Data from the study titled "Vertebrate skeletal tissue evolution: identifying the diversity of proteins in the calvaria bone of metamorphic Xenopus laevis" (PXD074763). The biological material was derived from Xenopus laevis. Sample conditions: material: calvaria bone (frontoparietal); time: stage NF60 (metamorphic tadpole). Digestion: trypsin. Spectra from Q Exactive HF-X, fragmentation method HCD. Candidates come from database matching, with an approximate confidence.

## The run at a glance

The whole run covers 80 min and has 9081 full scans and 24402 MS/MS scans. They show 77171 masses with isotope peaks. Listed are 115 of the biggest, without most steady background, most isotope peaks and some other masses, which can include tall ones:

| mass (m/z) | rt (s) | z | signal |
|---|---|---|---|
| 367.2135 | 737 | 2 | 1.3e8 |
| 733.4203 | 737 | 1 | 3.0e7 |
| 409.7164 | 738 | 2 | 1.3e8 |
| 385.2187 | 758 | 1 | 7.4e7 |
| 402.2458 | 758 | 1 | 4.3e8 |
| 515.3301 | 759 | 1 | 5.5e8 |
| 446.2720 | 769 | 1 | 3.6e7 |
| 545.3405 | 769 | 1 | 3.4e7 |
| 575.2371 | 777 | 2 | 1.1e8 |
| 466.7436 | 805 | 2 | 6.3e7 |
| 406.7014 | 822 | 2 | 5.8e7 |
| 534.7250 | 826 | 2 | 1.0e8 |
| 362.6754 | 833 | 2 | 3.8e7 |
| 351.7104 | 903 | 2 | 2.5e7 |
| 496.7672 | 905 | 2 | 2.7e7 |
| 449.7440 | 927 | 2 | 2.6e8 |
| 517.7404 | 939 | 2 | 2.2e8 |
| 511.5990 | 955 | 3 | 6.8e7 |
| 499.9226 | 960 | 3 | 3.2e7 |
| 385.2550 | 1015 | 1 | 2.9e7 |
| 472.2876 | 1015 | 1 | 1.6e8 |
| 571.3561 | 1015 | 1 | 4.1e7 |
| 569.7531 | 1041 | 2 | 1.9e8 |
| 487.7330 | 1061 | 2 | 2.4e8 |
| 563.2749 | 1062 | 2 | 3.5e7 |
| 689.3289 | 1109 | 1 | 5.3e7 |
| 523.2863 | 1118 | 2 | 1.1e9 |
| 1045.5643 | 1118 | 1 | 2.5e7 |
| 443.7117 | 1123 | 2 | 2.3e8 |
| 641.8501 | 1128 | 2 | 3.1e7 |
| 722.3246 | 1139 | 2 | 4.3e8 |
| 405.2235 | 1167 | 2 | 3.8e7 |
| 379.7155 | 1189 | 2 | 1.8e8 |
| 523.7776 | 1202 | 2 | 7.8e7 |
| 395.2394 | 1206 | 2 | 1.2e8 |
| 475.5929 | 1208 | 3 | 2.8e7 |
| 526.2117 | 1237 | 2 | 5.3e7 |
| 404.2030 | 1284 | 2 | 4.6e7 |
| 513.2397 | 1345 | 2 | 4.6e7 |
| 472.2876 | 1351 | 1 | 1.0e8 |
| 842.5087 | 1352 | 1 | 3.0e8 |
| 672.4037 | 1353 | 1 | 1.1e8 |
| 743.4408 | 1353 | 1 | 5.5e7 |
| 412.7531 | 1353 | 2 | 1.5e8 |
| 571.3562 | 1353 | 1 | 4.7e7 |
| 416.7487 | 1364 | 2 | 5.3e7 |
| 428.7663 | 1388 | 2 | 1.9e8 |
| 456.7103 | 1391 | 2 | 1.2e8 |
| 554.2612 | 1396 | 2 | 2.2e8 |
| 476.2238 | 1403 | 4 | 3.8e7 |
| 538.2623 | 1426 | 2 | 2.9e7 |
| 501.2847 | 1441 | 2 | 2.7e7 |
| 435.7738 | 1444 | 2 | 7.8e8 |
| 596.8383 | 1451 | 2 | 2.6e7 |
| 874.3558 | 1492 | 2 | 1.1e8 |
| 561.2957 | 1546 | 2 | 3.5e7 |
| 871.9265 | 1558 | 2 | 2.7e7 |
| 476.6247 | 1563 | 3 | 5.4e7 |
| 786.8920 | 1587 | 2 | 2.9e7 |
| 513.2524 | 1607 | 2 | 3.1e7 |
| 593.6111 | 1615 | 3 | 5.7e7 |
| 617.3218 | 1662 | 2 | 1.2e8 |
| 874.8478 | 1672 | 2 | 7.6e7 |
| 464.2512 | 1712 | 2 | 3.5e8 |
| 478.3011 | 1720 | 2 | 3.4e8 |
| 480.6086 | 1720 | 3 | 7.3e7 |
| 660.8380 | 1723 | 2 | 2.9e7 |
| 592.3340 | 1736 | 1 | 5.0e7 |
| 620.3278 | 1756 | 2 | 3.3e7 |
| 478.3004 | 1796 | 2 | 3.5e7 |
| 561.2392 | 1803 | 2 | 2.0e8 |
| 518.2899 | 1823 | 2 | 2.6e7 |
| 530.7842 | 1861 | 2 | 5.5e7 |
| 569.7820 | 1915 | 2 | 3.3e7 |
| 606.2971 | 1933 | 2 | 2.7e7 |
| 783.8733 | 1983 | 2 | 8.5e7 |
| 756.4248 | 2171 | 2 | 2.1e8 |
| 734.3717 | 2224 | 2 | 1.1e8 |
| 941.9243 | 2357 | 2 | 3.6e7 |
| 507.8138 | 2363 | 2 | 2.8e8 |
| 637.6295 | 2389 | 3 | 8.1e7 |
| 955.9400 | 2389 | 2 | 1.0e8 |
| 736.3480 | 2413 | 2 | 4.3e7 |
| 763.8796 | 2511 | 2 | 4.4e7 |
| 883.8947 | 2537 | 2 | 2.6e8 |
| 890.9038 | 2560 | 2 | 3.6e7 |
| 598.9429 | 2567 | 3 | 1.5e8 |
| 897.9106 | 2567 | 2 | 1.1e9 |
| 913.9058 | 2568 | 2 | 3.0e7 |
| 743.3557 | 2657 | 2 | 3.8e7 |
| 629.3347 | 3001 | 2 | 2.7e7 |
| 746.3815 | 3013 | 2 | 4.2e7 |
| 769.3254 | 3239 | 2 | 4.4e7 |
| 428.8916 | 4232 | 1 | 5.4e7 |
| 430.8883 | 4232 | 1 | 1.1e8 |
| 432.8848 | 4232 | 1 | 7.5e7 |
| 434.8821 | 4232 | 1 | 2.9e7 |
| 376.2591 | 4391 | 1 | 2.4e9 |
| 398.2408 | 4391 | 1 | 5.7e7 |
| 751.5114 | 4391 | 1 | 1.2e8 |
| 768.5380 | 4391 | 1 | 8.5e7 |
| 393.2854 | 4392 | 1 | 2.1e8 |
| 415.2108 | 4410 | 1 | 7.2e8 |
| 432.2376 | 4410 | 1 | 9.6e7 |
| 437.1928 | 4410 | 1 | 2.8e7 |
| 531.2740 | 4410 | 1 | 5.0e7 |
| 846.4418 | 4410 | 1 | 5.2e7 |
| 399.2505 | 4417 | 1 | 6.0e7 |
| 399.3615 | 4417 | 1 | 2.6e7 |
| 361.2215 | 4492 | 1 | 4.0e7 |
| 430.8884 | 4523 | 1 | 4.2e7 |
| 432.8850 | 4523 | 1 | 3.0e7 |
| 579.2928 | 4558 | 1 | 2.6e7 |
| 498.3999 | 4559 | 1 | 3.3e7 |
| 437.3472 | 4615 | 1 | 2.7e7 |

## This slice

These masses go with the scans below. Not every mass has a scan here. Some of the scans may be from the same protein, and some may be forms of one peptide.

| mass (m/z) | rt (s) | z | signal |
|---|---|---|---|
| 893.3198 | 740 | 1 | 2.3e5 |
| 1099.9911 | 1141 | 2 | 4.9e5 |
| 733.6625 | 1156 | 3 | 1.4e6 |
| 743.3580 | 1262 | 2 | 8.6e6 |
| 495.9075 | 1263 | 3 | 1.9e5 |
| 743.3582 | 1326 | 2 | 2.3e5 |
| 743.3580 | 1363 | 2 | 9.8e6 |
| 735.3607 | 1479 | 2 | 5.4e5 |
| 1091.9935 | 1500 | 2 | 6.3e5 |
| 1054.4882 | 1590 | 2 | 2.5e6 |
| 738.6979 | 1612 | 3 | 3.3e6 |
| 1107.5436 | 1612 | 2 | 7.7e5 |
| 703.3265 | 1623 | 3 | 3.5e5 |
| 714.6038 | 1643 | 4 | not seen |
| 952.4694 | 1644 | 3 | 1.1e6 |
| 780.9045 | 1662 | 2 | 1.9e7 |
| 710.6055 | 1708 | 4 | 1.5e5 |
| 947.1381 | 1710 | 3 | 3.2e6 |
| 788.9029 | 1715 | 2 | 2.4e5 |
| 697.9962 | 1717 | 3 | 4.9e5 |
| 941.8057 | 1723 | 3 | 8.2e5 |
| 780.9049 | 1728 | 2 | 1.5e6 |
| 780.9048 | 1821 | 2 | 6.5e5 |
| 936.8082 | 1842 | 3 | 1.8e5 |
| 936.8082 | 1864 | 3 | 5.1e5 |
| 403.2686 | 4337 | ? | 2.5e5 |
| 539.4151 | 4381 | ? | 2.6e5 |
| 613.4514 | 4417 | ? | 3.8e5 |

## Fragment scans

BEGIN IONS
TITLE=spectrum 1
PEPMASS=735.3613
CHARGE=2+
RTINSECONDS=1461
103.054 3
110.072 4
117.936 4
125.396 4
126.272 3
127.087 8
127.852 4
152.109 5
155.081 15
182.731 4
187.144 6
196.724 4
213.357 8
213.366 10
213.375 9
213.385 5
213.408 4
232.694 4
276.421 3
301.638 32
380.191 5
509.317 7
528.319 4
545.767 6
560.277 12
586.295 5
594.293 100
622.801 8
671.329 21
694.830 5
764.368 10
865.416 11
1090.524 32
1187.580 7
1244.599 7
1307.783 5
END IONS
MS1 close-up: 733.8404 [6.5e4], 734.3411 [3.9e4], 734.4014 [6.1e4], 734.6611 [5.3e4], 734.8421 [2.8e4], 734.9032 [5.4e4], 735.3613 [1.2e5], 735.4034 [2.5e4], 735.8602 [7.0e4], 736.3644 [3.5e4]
Suggested sequence: GAPGPPGATGFP[Oxidation]GASGR (speculative)
From: Collagen alpha-1(II) chain (col1a1.L, A0A1L8ESC0), if the peptide is right
Peaks accounted for: 560.277 is y_6, 764.368 is y_8, 865.416 is y_9, 1090.524 is y_12, 545.767 is y_12^2, 1187.580 is y_13, 594.293 is y_13^2, 1244.599 is y_14, 622.801 is y_14^2, 671.329 is y_15^2, 380.191 is b_5, 127.087 is internal-PG-CO, 155.081 is internal-PG

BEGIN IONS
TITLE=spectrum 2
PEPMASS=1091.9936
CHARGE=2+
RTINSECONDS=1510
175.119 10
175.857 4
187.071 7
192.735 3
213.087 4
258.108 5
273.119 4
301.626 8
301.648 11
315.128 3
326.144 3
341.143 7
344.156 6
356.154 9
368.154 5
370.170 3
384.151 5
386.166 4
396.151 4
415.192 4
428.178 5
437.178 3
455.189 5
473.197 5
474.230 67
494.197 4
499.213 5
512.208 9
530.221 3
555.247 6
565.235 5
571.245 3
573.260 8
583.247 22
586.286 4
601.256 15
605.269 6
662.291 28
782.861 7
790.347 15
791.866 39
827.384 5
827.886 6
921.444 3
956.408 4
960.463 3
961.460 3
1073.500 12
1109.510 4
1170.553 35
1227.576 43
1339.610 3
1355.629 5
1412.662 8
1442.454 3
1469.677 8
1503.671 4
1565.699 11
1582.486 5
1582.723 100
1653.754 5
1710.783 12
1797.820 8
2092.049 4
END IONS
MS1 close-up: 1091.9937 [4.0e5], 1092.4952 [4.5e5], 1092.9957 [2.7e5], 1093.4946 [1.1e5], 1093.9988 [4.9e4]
Suggested sequence: GEAGASGAP[Oxidation]GGQGPP[Oxidation]GLQGMP[Oxidation]GER (fair)
From: Collagen alpha-1(II) chain (col1a1.L, A0A1L8ESC0), if the peptide is right
Peaks accounted for: 175.119 is y_1, 474.230 is y_4, 605.269 is y_5, 662.291 is y_6, 790.347 is y_7, 960.463 is y_9, 1073.500 is y_10, 1170.553 is y_11, 1227.576 is y_12, 1355.629 is y_13, 1412.662 is y_14, 1469.677 is y_15, 1582.723 is y_16, 791.866 is y_16^2, 1653.754 is y_17, 827.384 is y_17^2, 1710.783 is y_18, 1797.820 is y_19, 187.071 is b_2, 258.108 is b_3, 315.128 is b_4, 386.166 is b_5, 473.197 is b_6, 530.221 is b_7, 601.256 is b_8, 956.408 is b_12, 344.156 is y_3-NH3, 1565.699 is y_16-NH3, 782.861 is y_16-H2O^2, 368.154 is b_5-H2O, 455.189 is b_6-H2O, 512.208 is b_7-H2O, 583.247 is b_8-H2O, 1503.671 is b_18-H2O, 573.260 is a_8, 273.119 is internal-GASG, 356.154 is internal-P[Oxidation]GGQ, 827.886 is y_17^2+i, 961.460 is y_9+i

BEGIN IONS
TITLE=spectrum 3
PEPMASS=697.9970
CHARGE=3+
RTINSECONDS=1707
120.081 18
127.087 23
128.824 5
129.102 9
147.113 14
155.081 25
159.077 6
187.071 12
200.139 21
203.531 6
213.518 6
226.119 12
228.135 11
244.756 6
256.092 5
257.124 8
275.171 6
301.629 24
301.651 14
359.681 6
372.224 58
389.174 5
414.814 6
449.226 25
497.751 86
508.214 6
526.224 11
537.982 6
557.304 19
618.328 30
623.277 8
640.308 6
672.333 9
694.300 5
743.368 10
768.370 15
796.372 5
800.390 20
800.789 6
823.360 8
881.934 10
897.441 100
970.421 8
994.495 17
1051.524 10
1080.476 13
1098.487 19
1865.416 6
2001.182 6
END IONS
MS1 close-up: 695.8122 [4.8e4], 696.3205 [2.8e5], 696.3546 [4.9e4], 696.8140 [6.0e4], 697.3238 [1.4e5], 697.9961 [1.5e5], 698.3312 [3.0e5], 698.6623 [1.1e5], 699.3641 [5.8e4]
Suggested sequence: GESGPP[Oxidation]GPAGFAGPPGADGQPGAK (fair)
From: Collagen alpha-1(II) chain (col1a1.L, A0A1L8ESC0), if the peptide is right
Peaks accounted for: 147.113 is y_1, 275.171 is y_3, 372.224 is y_4, 557.304 is y_6, 672.333 is y_7, 743.368 is y_8, 800.390 is y_9, 897.441 is y_10, 449.226 is y_10^2, 994.495 is y_11, 497.751 is y_11^2, 1051.524 is y_12, 187.071 is b_2, 823.360 is b_10, 970.421 is b_11, 1098.487 is b_13, 129.102 is y_1-H2O, 200.139 is y_2-H2O, 256.092 is b_3-H2O, 1080.476 is b_13-H2O, 159.077 is a_2, 127.087 is internal-GP-CO, 155.081 is internal-GP, 226.119 is internal-QP, 526.224 is internal-PGADGQ, 120.081 is imm(F)

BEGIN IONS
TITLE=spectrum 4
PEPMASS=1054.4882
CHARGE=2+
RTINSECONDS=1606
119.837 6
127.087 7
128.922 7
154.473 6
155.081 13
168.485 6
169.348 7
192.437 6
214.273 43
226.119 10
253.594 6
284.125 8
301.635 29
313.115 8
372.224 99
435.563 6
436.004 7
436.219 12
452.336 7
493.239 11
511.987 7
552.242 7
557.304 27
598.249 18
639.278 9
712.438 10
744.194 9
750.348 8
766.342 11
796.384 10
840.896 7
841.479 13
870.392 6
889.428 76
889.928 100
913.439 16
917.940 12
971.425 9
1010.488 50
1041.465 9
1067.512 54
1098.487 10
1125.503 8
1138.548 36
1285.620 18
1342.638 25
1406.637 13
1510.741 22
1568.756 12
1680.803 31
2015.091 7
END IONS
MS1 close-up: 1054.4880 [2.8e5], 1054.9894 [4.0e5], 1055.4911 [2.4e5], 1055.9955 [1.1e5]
Suggested sequence: GESGPP[Oxidation]GPAGFAGPP[Oxidation]GADGQPGAK (fair)
From: Collagen alpha-1(II) chain (col1a1.L, A0A1L8ESC0), if the peptide is right
Peaks accounted for: 372.224 is y_4, 557.304 is y_6, 913.439 is y_10, 1010.488 is y_11, 1067.512 is y_12, 1138.548 is y_13, 1285.620 is y_14, 1342.638 is y_15, 1510.741 is y_17, 1680.803 is y_19, 840.896 is y_19^2, 889.428 is y_20^2, 917.940 is y_21^2, 598.249 is b_7, 766.342 is b_9, 1041.465 is b_12, 1098.487 is b_13, 313.115 is b_4-H2O, 127.087 is internal-GP-CO, 155.081 is internal-GP, 226.119 is internal-QP, 436.219 is internal-PP[Oxidation]GPA, 493.239 is internal-PP[Oxidation]GPAG, 889.928 is y_20^2+i

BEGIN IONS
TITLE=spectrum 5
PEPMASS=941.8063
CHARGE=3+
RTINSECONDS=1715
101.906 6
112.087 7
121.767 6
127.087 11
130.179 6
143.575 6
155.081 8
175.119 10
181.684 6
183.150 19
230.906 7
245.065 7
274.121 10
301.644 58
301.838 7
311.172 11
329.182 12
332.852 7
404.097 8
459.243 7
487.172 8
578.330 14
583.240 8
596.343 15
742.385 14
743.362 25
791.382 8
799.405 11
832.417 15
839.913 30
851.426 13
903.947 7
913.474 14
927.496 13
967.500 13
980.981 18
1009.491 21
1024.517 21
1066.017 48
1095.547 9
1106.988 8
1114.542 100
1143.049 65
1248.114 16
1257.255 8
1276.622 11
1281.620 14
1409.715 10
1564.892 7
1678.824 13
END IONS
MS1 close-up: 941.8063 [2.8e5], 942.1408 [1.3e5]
Suggested sequence: GLTGPIGPP[Oxidation]GPGGAPGDKGEAGPAGPSGPTGAR (good)
From: Collagen alpha-1(II) chain (col1a1.L, A0A1L8ESC0)
Peaks accounted for: 175.119 is y_1, 742.385 is y_8, 799.405 is y_9, 967.500 is y_11, 1024.517 is y_12, 1095.547 is y_13, 1281.620 is y_15, 1409.715 is y_16, 791.382 is y_18^2, 1678.824 is y_19, 839.913 is y_19^2, 903.947 is y_21^2, 980.981 is y_23^2, 1009.491 is y_24^2, 1066.017 is y_25^2, 1114.542 is y_26^2, 1143.049 is y_27^2, 1248.114 is y_29^2, 1276.622 is y_30^2, 851.426 is y_30^3, 329.182 is b_4, 596.343 is b_7, 311.172 is b_4-H2O, 578.330 is b_7-H2O, 127.087 is internal-GP-CO, 155.081 is internal-GP, 112.087 is imm(R-NH3)

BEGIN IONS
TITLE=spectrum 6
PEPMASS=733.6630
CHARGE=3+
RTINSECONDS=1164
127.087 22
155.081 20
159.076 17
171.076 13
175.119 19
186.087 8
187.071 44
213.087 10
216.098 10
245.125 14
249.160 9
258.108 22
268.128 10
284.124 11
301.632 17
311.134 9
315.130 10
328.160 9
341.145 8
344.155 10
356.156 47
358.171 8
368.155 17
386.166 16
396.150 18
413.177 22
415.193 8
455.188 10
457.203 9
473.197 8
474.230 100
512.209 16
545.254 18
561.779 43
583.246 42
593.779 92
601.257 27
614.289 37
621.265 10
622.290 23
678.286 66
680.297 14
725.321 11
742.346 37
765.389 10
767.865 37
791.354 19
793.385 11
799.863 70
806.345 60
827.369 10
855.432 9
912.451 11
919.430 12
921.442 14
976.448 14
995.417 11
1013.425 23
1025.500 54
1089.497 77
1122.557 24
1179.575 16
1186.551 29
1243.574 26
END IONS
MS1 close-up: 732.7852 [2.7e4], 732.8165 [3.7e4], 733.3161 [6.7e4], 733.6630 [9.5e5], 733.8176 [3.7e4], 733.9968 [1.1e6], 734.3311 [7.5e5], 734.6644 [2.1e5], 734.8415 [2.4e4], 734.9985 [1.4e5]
Suggested sequence: GEAGASGAP[Oxidation]GGQGPP[Oxidation]GLQGM[Oxidation]P[Oxidation]GER (fair)
From: Collagen alpha-1(II) chain (col1a1.L, A0A1L8ESC0), if the peptide is right
Peaks accounted for: 175.119 is y_1, 474.230 is y_4, 621.265 is y_5, 311.134 is y_5^2, 678.286 is y_6, 806.345 is y_7, 919.430 is y_8, 976.448 is y_9, 1089.497 is y_10, 545.254 is y_10^2, 1186.551 is y_11, 593.779 is y_11^2, 1243.574 is y_12, 622.290 is y_12^2, 799.863 is y_16^2, 187.071 is b_2, 258.108 is b_3, 315.130 is b_4, 386.166 is b_5, 473.197 is b_6, 601.257 is b_8, 1013.425 is b_13, 344.155 is y_3-NH3, 457.203 is y_4-NH3, 614.289 is y_6-CH4SO, 742.346 is y_7-CH4SO, 855.432 is y_8-CH4SO, 912.451 is y_9-CH4SO, 1025.500 is y_10-CH4SO, 1122.557 is y_11-CH4SO, 561.779 is y_11-CH4SO^2, 1179.575 is y_12-CH4SO, 767.865 is y_16-CH4SO^2, 791.354 is y_16-NH3^2, 368.155 is b_5-H2O, 455.188 is b_6-H2O, 512.209 is b_7-H2O, 583.246 is b_8-H2O, 995.417 is b_13-H2O, 159.076 is a_2, 358.171 is a_5, 127.087 is internal-GP-CO, 155.081 is internal-GP, 171.076 is internal-P[Oxidation]G, 186.087 is internal-GQ, 216.098 is internal-GAS, 268.128 is internal-GPP[Oxidation], 356.156 is internal-P[Oxidation]GGQ, 413.177 is internal-P[Oxidation]GGQG

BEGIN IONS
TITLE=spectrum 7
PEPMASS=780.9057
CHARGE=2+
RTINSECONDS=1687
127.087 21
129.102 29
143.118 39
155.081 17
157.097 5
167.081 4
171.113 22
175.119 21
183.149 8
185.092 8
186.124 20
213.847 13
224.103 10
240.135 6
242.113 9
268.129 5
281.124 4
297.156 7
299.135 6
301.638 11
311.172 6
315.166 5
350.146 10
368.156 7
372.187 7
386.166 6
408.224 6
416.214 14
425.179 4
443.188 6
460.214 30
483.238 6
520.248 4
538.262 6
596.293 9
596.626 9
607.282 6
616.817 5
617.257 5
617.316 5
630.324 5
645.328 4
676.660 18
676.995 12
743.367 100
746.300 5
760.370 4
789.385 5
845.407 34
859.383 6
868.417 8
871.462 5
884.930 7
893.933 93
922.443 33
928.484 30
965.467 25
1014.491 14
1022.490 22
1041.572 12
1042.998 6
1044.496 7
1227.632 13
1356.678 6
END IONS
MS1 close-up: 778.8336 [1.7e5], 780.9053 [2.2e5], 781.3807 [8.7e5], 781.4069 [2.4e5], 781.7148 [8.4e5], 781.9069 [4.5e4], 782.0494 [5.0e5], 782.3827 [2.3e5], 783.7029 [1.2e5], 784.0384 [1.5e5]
Suggested sequence: GLTGPIGPPGP[Oxidation]GGAPGDK (speculative); alternatively GLTGPIGPP[Oxidation]GPGGAPGDK (speculative)
From: Collagen alpha-1(II) chain (col1a1.L, A0A1L8ESC0), if the peptide is right
Peaks accounted for, taking the likeliest candidate: 416.214 is y_4, 868.417 is y_10, 965.467 is y_11, 483.238 is y_11^2, 1022.490 is y_12, 616.817 is y_14^2, 645.328 is y_15^2, 171.113 is b_2, 129.102 is y_1-H2O, 311.172 is b_4-H2O, 408.224 is b_5-H2O, 143.118 is a_2, 617.316 is y_14^2+i

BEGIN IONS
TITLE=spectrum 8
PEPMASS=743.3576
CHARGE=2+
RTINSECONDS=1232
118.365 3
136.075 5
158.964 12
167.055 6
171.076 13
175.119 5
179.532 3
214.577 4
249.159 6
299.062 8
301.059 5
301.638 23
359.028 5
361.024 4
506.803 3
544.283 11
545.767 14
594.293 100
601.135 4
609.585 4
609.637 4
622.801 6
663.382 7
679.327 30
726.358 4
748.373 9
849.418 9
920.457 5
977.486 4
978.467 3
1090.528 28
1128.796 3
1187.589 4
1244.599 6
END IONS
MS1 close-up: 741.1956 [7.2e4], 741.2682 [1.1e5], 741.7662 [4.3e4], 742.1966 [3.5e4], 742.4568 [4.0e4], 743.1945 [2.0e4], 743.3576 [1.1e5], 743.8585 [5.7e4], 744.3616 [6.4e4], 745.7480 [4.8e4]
Suggested sequence: GAP[Oxidation]GPP[Oxidation]GATGFPGASGR (good)
From: Collagen alpha-1(II) chain (col1a1.L, A0A1L8ESC0)
Peaks accounted for: 175.119 is y_1, 544.283 is y_6, 748.373 is y_8, 849.418 is y_9, 920.457 is y_10, 977.486 is y_11, 1090.528 is y_12, 545.767 is y_12^2, 1187.589 is y_13, 594.293 is y_13^2, 1244.599 is y_14, 622.801 is y_14^2, 679.327 is y_15^2, 171.076 is internal-P[Oxidation]G

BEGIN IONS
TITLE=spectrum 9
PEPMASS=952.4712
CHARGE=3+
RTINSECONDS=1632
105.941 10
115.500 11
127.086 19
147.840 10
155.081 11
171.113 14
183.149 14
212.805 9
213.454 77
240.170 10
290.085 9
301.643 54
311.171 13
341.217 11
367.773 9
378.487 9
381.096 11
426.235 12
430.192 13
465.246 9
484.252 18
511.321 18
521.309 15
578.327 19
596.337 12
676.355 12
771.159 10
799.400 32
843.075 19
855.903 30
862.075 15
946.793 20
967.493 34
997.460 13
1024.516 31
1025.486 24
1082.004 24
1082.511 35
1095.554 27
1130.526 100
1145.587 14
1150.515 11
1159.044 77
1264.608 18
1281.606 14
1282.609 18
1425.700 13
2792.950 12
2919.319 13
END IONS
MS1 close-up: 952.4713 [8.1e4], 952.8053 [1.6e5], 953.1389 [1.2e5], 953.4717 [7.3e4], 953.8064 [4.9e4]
Suggested sequence: none found

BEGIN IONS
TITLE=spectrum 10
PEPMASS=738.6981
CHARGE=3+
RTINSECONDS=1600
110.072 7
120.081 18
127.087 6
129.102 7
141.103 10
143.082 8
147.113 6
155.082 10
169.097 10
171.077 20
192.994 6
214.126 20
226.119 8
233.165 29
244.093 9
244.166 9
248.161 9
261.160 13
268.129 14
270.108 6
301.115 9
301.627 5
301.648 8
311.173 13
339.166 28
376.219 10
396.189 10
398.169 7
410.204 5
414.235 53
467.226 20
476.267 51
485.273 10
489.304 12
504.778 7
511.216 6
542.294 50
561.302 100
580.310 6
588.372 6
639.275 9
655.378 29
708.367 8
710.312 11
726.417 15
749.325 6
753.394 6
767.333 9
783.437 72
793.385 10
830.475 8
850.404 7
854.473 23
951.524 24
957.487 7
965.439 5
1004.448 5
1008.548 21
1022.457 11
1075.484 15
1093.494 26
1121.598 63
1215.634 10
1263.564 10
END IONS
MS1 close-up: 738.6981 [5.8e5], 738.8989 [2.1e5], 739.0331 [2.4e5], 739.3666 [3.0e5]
Suggested sequence: GDAGPP[Oxidation]GAAGPTGAP[Oxidation]GPAGALGAP[Oxidation]GPK (fair)
From: Collagen alpha-1(II) chain (col1a1.L, A0A1L8ESC0), if the peptide is right
Peaks accounted for: 147.113 is y_1, 244.166 is y_2, 414.235 is y_4, 485.273 is y_5, 542.294 is y_6, 655.378 is y_7, 726.417 is y_8, 783.437 is y_9, 854.473 is y_10, 951.524 is y_11, 476.267 is y_11^2, 1008.548 is y_12, 504.778 is y_12^2, 1121.598 is y_13, 561.302 is y_13^2, 957.487 is y_23^2, 244.093 is b_3, 301.115 is b_4, 398.169 is b_5, 511.216 is b_6, 639.275 is b_8, 710.312 is b_9, 767.333 is b_10, 965.439 is b_12, 1022.457 is b_13, 1093.494 is b_14, 1263.564 is b_16, 129.102 is y_1-H2O, 749.325 is b_10-H2O, 1004.448 is b_13-H2O, 1075.484 is b_14-H2O, 127.087 is internal-GP-CO, 141.103 is internal-PA-CO, 143.082 is internal-AA, 155.082 is internal-GP, 169.097 is internal-PA, 171.077 is internal-P[Oxidation]G, 226.119 is internal-AGP, 268.129 is internal-GPP[Oxidation], 339.166 is internal-AGPP[Oxidation], 396.189 is internal-P[Oxidation]GPAG, 410.204 is internal-PP[Oxidation]GAA, 467.226 is internal-PP[Oxidation]GAAG

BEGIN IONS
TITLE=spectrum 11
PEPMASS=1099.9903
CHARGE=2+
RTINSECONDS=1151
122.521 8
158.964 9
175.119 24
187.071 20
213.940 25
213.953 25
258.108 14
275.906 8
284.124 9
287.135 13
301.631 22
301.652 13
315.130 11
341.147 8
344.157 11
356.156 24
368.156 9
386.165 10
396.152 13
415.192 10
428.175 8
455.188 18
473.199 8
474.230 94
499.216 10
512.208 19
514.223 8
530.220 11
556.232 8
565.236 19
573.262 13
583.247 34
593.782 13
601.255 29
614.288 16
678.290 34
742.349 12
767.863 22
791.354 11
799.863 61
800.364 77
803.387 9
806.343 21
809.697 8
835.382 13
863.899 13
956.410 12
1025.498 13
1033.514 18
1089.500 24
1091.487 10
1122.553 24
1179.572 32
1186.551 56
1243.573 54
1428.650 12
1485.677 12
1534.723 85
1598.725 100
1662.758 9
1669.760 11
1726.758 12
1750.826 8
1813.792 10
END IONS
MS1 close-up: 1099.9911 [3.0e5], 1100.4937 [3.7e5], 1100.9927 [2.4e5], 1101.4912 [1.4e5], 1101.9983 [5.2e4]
Suggested sequence: GEAGASGAP[Oxidation]GGQGPP[Oxidation]GLQGM[Oxidation]P[Oxidation]GER (fair)
From: Collagen alpha-1(II) chain (col1a1.L, A0A1L8ESC0), if the peptide is right
Peaks accounted for: 175.119 is y_1, 474.230 is y_4, 678.290 is y_6, 806.343 is y_7, 1089.500 is y_10, 1186.551 is y_11, 1243.573 is y_12, 1428.650 is y_14, 1485.677 is y_15, 1598.725 is y_16, 799.863 is y_16^2, 1669.760 is y_17, 835.382 is y_17^2, 863.899 is y_18^2, 1813.792 is y_19, 187.071 is b_2, 258.108 is b_3, 315.130 is b_4, 386.165 is b_5, 473.199 is b_6, 530.220 is b_7, 601.255 is b_8, 956.410 is b_12, 287.135 is y_2-NH3, 344.157 is y_3-NH3, 614.288 is y_6-CH4SO, 742.349 is y_7-CH4SO, 1025.498 is y_10-CH4SO, 1122.553 is y_11-CH4SO, 1179.572 is y_12-CH4SO, 1534.723 is y_16-CH4SO, 767.863 is y_16-CH4SO^2, 791.354 is y_16-NH3^2, 803.387 is y_17-CH4SO^2, 368.156 is b_5-H2O, 455.188 is b_6-H2O, 512.208 is b_7-H2O, 583.247 is b_8-H2O, 573.262 is a_8, 1091.487 is parent-NH3^2, 356.156 is internal-P[Oxidation]GGQ, 800.364 is y_16^2+i

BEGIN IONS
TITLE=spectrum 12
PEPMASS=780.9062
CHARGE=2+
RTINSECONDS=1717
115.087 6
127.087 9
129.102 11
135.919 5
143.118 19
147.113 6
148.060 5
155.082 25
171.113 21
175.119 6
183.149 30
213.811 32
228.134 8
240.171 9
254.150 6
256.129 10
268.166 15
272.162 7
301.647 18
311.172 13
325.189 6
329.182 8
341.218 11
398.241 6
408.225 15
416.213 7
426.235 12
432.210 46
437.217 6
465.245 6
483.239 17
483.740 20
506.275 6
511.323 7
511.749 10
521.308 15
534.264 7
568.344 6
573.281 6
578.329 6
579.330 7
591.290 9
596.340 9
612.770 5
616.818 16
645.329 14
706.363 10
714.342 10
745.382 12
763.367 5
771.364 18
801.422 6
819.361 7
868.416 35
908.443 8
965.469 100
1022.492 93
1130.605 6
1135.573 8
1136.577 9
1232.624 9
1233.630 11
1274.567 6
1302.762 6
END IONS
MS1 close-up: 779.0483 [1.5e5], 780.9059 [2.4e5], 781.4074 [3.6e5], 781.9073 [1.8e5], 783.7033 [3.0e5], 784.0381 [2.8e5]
Compared with scan 5, the neutral mass is about 1262.60 Da lighter. Recurring here: that scan's b_4 and b_7. Shifted by that mass, divided by the ion's charge: that scan's y_16 to 147.113 (y_1 here), y_26^2 to 483.239 (y_11^2 here), y_27^2 to 511.749 (y_12^2 here), y_29^2 to 616.818 (y_14^2 here), y_30^2 to 645.329 (y_15^2 here).
Suggested sequence: GLTGPIGPPGPGGAP[Oxidation]GDK (fair)
From: Collagen alpha-1(II) chain (col1a1.L, A0A1L8ESC0), if the peptide is right
Peaks accounted for: 147.113 is y_1, 432.210 is y_4, 714.342 is y_8, 771.364 is y_9, 868.416 is y_10, 965.469 is y_11, 483.239 is y_11^2, 1022.492 is y_12, 511.749 is y_12^2, 1135.573 is y_13, 1232.624 is y_14, 616.818 is y_14^2, 645.329 is y_15^2, 171.113 is b_2, 272.162 is b_3, 329.182 is b_4, 426.235 is b_5, 596.340 is b_7, 129.102 is y_1-H2O, 254.150 is b_3-H2O, 311.172 is b_4-H2O, 408.225 is b_5-H2O, 521.308 is b_6-H2O, 578.329 is b_7-H2O, 143.118 is a_2, 398.241 is a_5, 568.344 is a_7, 127.087 is internal-GP-CO, 155.082 is internal-GP, 256.129 is internal-TGP, 268.166 is internal-GPI, 325.189 is internal-GPIG, 437.217 is internal-PGPGGA, 483.740 is y_11^2+i, 1136.577 is y_13+i, 1233.630 is y_14+i

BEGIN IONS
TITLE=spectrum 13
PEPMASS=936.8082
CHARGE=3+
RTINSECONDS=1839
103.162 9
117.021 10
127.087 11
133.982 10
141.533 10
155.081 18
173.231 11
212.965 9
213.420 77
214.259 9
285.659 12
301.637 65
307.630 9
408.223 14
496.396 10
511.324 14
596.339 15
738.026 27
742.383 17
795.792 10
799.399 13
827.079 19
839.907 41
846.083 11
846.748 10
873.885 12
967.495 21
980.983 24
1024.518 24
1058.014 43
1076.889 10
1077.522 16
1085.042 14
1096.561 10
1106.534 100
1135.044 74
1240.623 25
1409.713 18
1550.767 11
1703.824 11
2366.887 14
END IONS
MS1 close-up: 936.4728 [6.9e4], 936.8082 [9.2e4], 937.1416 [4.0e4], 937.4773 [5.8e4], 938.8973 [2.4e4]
Suggested sequence: GLTGPIGPPGPGGAPGDKGEAGPAGPSGPTGAR with an M+1 precursor (good)
From: Collagen alpha-1(II) chain (col1a1.L, A0A1L8ESC0)
Peaks accounted for: 742.383 is y_8, 799.399 is y_9, 967.495 is y_11, 1024.518 is y_12, 1409.713 is y_16, 839.907 is y_19^2, 980.983 is y_23^2, 1058.014 is y_25^2, 1106.534 is y_26^2, 1135.044 is y_27^2, 846.083 is y_30^3, 596.339 is b_7, 408.223 is b_5-H2O, 127.087 is internal-GP-CO, 155.081 is internal-GP

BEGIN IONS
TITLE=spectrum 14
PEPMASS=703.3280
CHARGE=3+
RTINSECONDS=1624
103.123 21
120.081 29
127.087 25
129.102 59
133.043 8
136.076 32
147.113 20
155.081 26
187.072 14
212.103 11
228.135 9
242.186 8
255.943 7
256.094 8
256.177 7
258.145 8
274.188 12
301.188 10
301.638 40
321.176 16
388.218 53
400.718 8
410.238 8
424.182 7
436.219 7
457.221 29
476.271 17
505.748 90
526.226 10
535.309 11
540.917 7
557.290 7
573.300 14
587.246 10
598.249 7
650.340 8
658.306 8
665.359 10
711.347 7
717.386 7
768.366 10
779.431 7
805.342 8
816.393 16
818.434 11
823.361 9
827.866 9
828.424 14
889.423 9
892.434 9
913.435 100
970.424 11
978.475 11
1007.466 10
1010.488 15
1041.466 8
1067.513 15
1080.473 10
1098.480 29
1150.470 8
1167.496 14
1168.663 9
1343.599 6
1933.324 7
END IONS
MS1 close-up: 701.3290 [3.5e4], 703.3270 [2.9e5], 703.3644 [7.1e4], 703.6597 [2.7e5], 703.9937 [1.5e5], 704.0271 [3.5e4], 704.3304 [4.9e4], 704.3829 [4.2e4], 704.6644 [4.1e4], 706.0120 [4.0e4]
Suggested sequence: GESGPP[Oxidation]GPAGFAGPPGADGQP[Oxidation]GAK (fair)
From: Collagen alpha-1(II) chain (col1a1.L, A0A1L8ESC0), if the peptide is right
Peaks accounted for: 147.113 is y_1, 388.218 is y_4, 573.300 is y_6, 816.393 is y_9, 913.435 is y_10, 457.221 is y_10^2, 1010.488 is y_11, 505.748 is y_11^2, 1067.513 is y_12, 889.423 is y_20^2, 187.072 is b_2, 598.249 is b_7, 823.361 is b_10, 970.424 is b_11, 1041.466 is b_12, 1098.480 is b_13, 129.102 is y_1-H2O, 258.145 is y_3-NH3, 256.094 is b_3-H2O, 805.342 is b_10-H2O, 1080.473 is b_13-H2O, 127.087 is internal-GP-CO, 155.081 is internal-GP, 436.219 is internal-PP[Oxidation]GPA, 526.226 is internal-PGADGQ, 120.081 is imm(F)

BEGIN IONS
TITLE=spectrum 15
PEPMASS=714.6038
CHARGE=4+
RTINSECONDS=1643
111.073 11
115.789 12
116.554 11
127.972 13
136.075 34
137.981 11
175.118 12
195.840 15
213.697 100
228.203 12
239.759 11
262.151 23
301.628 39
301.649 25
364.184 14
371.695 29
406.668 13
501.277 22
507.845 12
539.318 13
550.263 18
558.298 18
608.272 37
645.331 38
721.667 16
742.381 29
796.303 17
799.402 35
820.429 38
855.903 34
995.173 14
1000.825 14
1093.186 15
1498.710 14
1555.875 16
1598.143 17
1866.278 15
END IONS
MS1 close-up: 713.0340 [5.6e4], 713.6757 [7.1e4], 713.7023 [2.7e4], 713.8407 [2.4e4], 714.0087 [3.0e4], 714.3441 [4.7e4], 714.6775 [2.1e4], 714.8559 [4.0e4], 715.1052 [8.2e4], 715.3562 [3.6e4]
Suggested sequence: GLTGPIGPP[Oxidation]GPGGAP[Oxidation]GDKGEAGP[Oxidation]AGPSGPTGAR (speculative); alternatively GLTGPIGPPGP[Oxidation]GGAP[Oxidation]GDKGEAGP[Oxidation]AGPSGPTGAR (speculative); alternatively GLTGPIGPP[Oxidation]GP[Oxidation]GGAP[Oxidation]GDKGEAGPAGPSGPTGAR (speculative)
From: Collagen alpha-1(II) chain (col1a1.L, A0A1L8ESC0), if the peptide is right
Peaks accounted for, taking the likeliest candidate: 175.118 is y_1, 501.277 is y_5, 558.298 is y_6, 645.331 is y_7, 742.381 is y_8, 371.695 is y_8^2, 799.402 is y_9, 855.903 is y_19^2, 721.667 is y_25^3, 539.318 is b_6

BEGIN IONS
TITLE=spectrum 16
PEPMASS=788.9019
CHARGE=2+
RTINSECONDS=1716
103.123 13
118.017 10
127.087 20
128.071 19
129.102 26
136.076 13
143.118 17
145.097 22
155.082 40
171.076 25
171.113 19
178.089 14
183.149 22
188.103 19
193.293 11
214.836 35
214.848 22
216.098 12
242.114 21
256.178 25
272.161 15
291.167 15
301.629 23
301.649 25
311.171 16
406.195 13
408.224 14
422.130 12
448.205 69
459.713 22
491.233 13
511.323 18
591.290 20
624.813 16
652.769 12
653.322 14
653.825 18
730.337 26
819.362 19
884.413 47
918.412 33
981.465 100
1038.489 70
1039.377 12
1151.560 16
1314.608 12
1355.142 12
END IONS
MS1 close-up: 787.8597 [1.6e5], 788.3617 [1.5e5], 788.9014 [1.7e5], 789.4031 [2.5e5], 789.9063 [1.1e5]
Suggested sequence: no reliable match

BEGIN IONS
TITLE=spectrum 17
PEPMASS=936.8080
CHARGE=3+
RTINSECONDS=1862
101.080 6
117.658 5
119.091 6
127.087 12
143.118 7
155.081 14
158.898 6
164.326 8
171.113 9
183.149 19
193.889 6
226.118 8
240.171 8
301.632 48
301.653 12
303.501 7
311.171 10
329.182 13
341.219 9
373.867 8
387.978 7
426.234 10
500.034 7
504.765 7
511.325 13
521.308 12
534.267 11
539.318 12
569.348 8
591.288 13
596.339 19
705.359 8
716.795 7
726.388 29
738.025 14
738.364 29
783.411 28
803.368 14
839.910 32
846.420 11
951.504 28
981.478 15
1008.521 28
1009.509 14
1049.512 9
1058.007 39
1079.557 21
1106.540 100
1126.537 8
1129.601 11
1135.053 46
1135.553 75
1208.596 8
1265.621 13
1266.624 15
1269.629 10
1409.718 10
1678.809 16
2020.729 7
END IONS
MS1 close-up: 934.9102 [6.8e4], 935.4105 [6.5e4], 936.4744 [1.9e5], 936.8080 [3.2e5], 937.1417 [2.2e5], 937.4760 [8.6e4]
Suggested sequence: GLTGPIGPPGPGGAPGDKGEAGPAGPSGPTGAR with an M+1 precursor (good)
From: Collagen alpha-1(II) chain (col1a1.L, A0A1L8ESC0)
Peaks accounted for: 1409.718 is y_16, 705.359 is y_16^2, 1678.809 is y_19, 839.910 is y_19^2, 1058.007 is y_25^2, 1106.540 is y_26^2, 1135.053 is y_27^2, 171.113 is b_2, 329.182 is b_4, 426.234 is b_5, 539.318 is b_6, 596.339 is b_7, 1129.601 is b_14, 1126.537 is y_27-NH3^2, 311.171 is b_4-H2O, 521.308 is b_6-H2O, 783.411 is b_19-H2O^2, 143.118 is a_2, 511.325 is a_6, 127.087 is internal-GP-CO, 155.081 is internal-GP, 226.118 is internal-GAP, 1135.553 is y_27^2+i

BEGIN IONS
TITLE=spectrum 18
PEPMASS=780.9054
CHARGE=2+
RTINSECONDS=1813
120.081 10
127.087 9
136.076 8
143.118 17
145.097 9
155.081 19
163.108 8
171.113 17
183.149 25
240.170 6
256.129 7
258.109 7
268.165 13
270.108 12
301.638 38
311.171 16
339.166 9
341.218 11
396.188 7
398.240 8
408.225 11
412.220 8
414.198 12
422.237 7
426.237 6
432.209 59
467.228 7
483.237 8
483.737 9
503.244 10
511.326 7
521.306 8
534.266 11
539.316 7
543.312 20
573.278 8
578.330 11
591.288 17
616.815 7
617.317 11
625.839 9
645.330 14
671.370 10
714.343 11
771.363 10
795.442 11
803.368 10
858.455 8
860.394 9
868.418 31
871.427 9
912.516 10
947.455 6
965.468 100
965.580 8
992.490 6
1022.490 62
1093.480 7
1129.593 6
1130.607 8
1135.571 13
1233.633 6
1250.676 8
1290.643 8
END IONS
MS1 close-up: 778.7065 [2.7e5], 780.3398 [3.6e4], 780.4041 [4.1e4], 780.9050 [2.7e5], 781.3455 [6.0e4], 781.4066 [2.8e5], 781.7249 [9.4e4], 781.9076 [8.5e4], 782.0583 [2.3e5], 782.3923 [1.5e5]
Compared with scan 5, this peptide measures about 1262.60 Da lighter. Shifted by that mass, divided by the ion's charge: that scan's y_26^2 to 483.237 (y_11^2 here), y_29^2 to 616.815 (y_14^2 here), y_30^2 to 645.330 (y_15^2 here).
Suggested sequence: GLTGPIGPPGPGGAP[Oxidation]GDK (fair)
From: Collagen alpha-1(II) chain (col1a1.L, A0A1L8ESC0), if the peptide is right
Peaks accounted for: 432.209 is y_4, 503.244 is y_5, 714.343 is y_8, 771.363 is y_9, 868.418 is y_10, 965.468 is y_11, 483.237 is y_11^2, 1022.490 is y_12, 1135.571 is y_13, 616.815 is y_14^2, 645.330 is y_15^2, 171.113 is b_2, 426.237 is b_5, 539.316 is b_6, 1129.593 is b_14, 414.198 is y_4-H2O, 947.455 is y_11-H2O, 311.171 is b_4-H2O, 408.225 is b_5-H2O, 521.306 is b_6-H2O, 578.330 is b_7-H2O, 143.118 is a_2, 398.240 is a_5, 511.326 is a_6, 127.087 is internal-GP-CO, 155.081 is internal-GP, 256.129 is internal-TGP, 268.165 is internal-GPI, 396.188 is internal-PGGAP[Oxidation]

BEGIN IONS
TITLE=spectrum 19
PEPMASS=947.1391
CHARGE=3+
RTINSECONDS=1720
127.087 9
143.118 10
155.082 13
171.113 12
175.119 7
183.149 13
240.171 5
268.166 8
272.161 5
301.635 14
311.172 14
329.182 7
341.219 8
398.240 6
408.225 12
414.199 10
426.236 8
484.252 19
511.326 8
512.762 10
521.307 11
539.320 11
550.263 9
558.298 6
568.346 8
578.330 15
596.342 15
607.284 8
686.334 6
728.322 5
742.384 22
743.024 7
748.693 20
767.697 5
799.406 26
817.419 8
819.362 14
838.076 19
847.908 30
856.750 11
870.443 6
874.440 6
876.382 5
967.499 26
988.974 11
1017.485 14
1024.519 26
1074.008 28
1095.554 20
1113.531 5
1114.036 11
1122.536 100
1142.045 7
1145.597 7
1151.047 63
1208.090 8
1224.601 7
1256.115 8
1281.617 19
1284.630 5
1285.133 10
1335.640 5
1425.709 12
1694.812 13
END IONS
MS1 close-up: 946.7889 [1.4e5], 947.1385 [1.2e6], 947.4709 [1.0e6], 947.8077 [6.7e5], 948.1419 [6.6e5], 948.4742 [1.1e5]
Against scan 5, the neutral mass is about 16.00 Da heavier. Recurring here: that scan's b_7, y_1, y_8, y_9, y_11, y_12, y_13 and y_15. Moved by the same mass, divided by the ion's charge: that scan's y_19 to 1694.812, y_19^2 to 847.908, y_23^2 to 988.974, y_24^2 to 1017.485, y_25^2 to 1074.008.
Suggested sequence: GLTGPIGPP[Oxidation]GPGGAP[Oxidation]GDKGEAGPAGPSGPTGAR (fair)
From: Collagen alpha-1(II) chain (col1a1.L, A0A1L8ESC0), if the peptide is right
Peaks accounted for: 175.119 is y_1, 558.298 is y_6, 742.384 is y_8, 799.406 is y_9, 870.443 is y_10, 967.499 is y_11, 484.252 is y_11^2, 1024.519 is y_12, 512.762 is y_12^2, 1095.554 is y_13, 1224.601 is y_14, 1281.617 is y_15, 1694.812 is y_19, 847.908 is y_19^2, 988.974 is y_23^2, 1017.485 is y_24^2, 1074.008 is y_25^2, 1122.536 is y_26^2, 1151.047 is y_27^2, 1256.115 is y_29^2, 1284.630 is y_30^2, 856.750 is y_30^3, 171.113 is b_2, 272.161 is b_3, 329.182 is b_4, 426.236 is b_5, 539.320 is b_6, 596.342 is b_7, 1145.597 is b_14, 1113.531 is y_26-H2O^2, 1142.045 is y_27-H2O^2, 311.172 is b_4-H2O, 408.225 is b_5-H2O, 521.307 is b_6-H2O, 578.330 is b_7-H2O, 143.118 is a_2, 398.240 is a_5, 511.326 is a_6, 568.346 is a_7, 127.087 is internal-GP-CO, 155.082 is internal-GP, 268.166 is internal-GPI, 414.199 is internal-P[Oxidation]GDK, 1114.036 is y_26-H2O^2+i, 1285.133 is y_30^2+i

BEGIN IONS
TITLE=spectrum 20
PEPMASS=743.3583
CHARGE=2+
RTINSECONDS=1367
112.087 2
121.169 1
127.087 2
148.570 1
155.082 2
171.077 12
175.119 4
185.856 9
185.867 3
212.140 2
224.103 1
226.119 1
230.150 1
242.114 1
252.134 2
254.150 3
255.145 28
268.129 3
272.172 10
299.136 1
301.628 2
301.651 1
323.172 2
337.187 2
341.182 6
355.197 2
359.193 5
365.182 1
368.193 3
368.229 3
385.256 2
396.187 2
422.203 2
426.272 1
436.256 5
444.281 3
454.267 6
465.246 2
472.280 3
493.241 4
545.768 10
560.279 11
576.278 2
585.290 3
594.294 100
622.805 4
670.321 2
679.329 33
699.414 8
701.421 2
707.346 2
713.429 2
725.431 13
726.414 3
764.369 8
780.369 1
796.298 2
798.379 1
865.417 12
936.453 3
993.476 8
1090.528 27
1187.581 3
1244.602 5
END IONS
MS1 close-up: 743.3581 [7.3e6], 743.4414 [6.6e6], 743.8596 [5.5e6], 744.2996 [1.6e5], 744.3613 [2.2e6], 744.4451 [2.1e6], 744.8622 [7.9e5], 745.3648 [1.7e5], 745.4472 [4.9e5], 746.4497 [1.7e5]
The same precursor as scan 8, but 2 min later. A modification may sit on another residue here, which would move the fragments between the two sites. Shared peaks include scan 8's y_1, y_12, y_12^2, y_13, y_13^2, y_14, y_14^2 and y_15^2.
Suggested sequence: GAP[Oxidation]GPPGATGFP[Oxidation]GASGR (fair)
From: Collagen alpha-1(II) chain (col1a1.L, A0A1L8ESC0), if the peptide is right
Peaks accounted for: 175.119 is y_1, 560.279 is y_6, 707.346 is y_7, 764.369 is y_8, 865.417 is y_9, 936.453 is y_10, 993.476 is y_11, 1090.528 is y_12, 545.768 is y_12^2, 1187.581 is y_13, 594.294 is y_13^2, 1244.602 is y_14, 622.805 is y_14^2, 679.329 is y_15^2, 242.114 is b_3, 299.136 is b_4, 396.187 is b_5, 493.241 is b_6, 585.290 is y_13-H2O^2, 670.321 is y_15-H2O^2, 224.103 is b_3-H2O, 368.193 is a_5, 465.246 is a_6, 127.087 is internal-GP-CO, 155.082 is internal-GP, 171.077 is internal-P[Oxidation]G, 226.119 is internal-PGA, 252.134 is internal-GPP, 268.129 is internal-P[Oxidation]GP, 323.172 is internal-PPGA, 365.182 is internal-P[Oxidation]GPP, 422.203 is internal-P[Oxidation]GPPG, 112.087 is imm(R-NH3)

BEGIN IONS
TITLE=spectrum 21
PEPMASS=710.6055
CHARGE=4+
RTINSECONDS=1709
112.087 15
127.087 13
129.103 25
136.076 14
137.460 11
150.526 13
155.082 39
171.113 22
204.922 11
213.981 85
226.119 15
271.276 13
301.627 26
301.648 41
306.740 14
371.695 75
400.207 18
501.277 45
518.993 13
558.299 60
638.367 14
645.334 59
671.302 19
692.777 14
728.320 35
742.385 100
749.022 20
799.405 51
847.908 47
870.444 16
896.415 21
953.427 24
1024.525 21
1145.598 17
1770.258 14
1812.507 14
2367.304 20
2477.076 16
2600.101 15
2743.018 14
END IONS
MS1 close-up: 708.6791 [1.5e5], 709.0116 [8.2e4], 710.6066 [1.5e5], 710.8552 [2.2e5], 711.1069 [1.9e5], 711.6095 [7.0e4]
Suggested sequence: GLTGPIGPP[Oxidation]GPGGAP[Oxidation]GDKGEAGPAGPSGPTGAR (speculative); alternatively GLTGPIGPPGP[Oxidation]GGAP[Oxidation]GDKGEAGPAGPSGPTGAR (speculative)
From: Collagen alpha-1(II) chain (col1a1.L, A0A1L8ESC0), if the peptide is right
Peaks accounted for, taking the likeliest candidate: 501.277 is y_5, 558.299 is y_6, 645.334 is y_7, 742.385 is y_8, 371.695 is y_8^2, 799.405 is y_9, 400.207 is y_9^2, 870.444 is y_10, 1024.525 is y_12, 847.908 is y_19^2, 171.113 is b_2, 1145.598 is b_14, 127.087 is internal-GP-CO, 155.082 is internal-GP, 226.119 is internal-AGP, 112.087 is imm(R-NH3)

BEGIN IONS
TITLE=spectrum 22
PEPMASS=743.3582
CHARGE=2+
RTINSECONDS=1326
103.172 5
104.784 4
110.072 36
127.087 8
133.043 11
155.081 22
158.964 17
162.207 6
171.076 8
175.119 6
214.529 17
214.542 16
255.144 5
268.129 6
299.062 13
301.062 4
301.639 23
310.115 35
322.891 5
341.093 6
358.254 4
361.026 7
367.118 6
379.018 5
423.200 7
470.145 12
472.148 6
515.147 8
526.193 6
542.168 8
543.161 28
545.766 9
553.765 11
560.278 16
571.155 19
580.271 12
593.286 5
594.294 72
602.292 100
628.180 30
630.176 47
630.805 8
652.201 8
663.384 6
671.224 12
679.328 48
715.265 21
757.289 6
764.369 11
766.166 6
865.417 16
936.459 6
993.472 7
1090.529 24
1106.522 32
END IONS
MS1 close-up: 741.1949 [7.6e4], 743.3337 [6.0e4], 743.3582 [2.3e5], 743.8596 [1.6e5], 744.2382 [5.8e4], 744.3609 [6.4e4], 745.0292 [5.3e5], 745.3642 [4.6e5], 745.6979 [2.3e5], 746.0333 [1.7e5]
Suggested sequence: GAPGPP[Oxidation]GATGFP[Oxidation]GASGR (tentative); alternatively GAP[Oxidation]GPPGATGFP[Oxidation]GASGR (speculative)
From: Collagen alpha-1(II) chain (col1a1.L, A0A1L8ESC0), if the peptide is right
Peaks accounted for, taking the likeliest candidate: 175.119 is y_1, 560.278 is y_6, 764.369 is y_8, 865.417 is y_9, 936.459 is y_10, 993.472 is y_11, 1106.522 is y_12, 553.765 is y_12^2, 602.292 is y_13^2, 630.805 is y_14^2, 679.328 is y_15^2, 593.286 is y_13-H2O^2, 268.129 is internal-GPP[Oxidation]

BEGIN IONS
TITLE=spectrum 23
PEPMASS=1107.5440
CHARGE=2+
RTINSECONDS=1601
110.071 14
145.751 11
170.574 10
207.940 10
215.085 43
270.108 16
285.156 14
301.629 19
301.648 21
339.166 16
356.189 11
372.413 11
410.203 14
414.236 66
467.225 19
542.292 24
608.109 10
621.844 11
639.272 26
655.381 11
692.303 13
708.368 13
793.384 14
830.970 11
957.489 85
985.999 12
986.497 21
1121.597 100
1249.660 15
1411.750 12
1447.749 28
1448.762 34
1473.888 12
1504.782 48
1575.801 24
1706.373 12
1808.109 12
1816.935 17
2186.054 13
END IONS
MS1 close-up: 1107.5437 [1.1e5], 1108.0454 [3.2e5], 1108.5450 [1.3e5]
Suggested sequence: GDAGPP[Oxidation]GAAGPTGAP[Oxidation]GPAGALGAP[Oxidation]GPK (speculative)
From: Collagen alpha-1(II) chain (col1a1.L, A0A1L8ESC0), if the peptide is right
Peaks accounted for: 414.236 is y_4, 542.292 is y_6, 655.381 is y_7, 1121.597 is y_13, 1249.660 is y_15, 1447.749 is y_17, 1504.782 is y_18, 1575.801 is y_19, 1816.935 is y_22, 957.489 is y_23^2, 985.999 is y_24^2, 639.272 is b_8, 692.303 is b_9-H2O, 339.166 is internal-AGPP[Oxidation], 410.203 is internal-PP[Oxidation]GAA, 467.225 is internal-PP[Oxidation]GAAG, 986.497 is y_24^2+i, 1448.762 is y_17+i

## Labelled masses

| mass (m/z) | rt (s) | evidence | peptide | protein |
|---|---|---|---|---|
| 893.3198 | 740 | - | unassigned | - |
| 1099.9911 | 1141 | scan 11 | GEAGASGAP[Oxidation]GGQGPP[Oxidation]GLQGM[Oxidation]P[Oxidation]GER (uncertain) | col1a1.L, if the peptide is right |
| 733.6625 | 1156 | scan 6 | GEAGASGAP[Oxidation]GGQGPP[Oxidation]GLQGM[Oxidation]P[Oxidation]GER (uncertain) | col1a1.L, if the peptide is right |
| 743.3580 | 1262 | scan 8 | GAP[Oxidation]GPP[Oxidation]GATGFPGASGR | col1a1.L |
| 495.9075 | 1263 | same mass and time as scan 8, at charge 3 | GAP[Oxidation]GPP[Oxidation]GATGFPGASGR | col1a1.L |
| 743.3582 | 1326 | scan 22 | GAPGPP[Oxidation]GATGFP[Oxidation]GASGR (uncertain) | col1a1.L, if the peptide is right |
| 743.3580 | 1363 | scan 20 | GAP[Oxidation]GPPGATGFP[Oxidation]GASGR (uncertain) | col1a1.L, if the peptide is right |
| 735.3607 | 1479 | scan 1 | GAPGPPGATGFP[Oxidation]GASGR (only a guess) | col1a1.L, if the peptide is right |
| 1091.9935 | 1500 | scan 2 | GEAGASGAP[Oxidation]GGQGPP[Oxidation]GLQGMP[Oxidation]GER (uncertain) | col1a1.L, if the peptide is right |
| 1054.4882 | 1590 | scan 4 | GESGPP[Oxidation]GPAGFAGPP[Oxidation]GADGQPGAK (uncertain) | col1a1.L, if the peptide is right |
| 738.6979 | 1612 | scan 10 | GDAGPP[Oxidation]GAAGPTGAP[Oxidation]GPAGALGAP[Oxidation]GPK (uncertain) | col1a1.L, if the peptide is right |
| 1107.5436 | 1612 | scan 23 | GDAGPP[Oxidation]GAAGPTGAP[Oxidation]GPAGALGAP[Oxidation]GPK (only a guess) | col1a1.L, if the peptide is right |
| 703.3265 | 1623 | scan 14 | GESGPP[Oxidation]GPAGFAGPPGADGQP[Oxidation]GAK (uncertain) | col1a1.L, if the peptide is right |
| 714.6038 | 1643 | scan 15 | GLTGPIGPP[Oxidation]GPGGAP[Oxidation]GDKGEAGP[Oxidation]AGPSGPTGAR (only a guess) | col1a1.L, if the peptide is right |
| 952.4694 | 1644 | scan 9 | unassigned | - |
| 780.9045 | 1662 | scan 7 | GLTGPIGPPGP[Oxidation]GGAPGDK (only a guess) | col1a1.L, if the peptide is right |
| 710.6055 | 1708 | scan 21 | GLTGPIGPP[Oxidation]GPGGAP[Oxidation]GDKGEAGPAGPSGPTGAR (only a guess) | col1a1.L, if the peptide is right |
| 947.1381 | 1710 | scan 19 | GLTGPIGPP[Oxidation]GPGGAP[Oxidation]GDKGEAGPAGPSGPTGAR (uncertain) | col1a1.L, if the peptide is right |
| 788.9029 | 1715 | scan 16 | unassigned | - |
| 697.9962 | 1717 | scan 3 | GESGPP[Oxidation]GPAGFAGPPGADGQPGAK (uncertain) | col1a1.L, if the peptide is right |
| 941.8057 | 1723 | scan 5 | GLTGPIGPP[Oxidation]GPGGAPGDKGEAGPAGPSGPTGAR | col1a1.L |
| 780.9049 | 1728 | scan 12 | GLTGPIGPPGPGGAP[Oxidation]GDK (uncertain) | col1a1.L, if the peptide is right |
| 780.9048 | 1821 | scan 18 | GLTGPIGPPGPGGAP[Oxidation]GDK (uncertain) | col1a1.L, if the peptide is right |
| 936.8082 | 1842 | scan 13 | GLTGPIGPPGPGGAPGDKGEAGPAGPSGPTGAR with an M+1 precursor | col1a1.L |
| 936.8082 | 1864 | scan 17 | GLTGPIGPPGPGGAPGDKGEAGPAGPSGPTGAR with an M+1 precursor | col1a1.L |
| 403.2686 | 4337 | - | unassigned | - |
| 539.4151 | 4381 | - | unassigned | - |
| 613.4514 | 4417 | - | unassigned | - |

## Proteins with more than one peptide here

- Scans 5, 8, 13 and 17: 2 peptides of Collagen alpha-1(II) chain (col1a1.L, A0A1L8ESC0). These scans cover residues 750-782 and 852-868 of its 1449 residues. Scans 1, 2, 3, 4, 6, 7, 10, 11, 12, 14, 15, 18, 19, 20, 21, 22 and 23 may belong here too.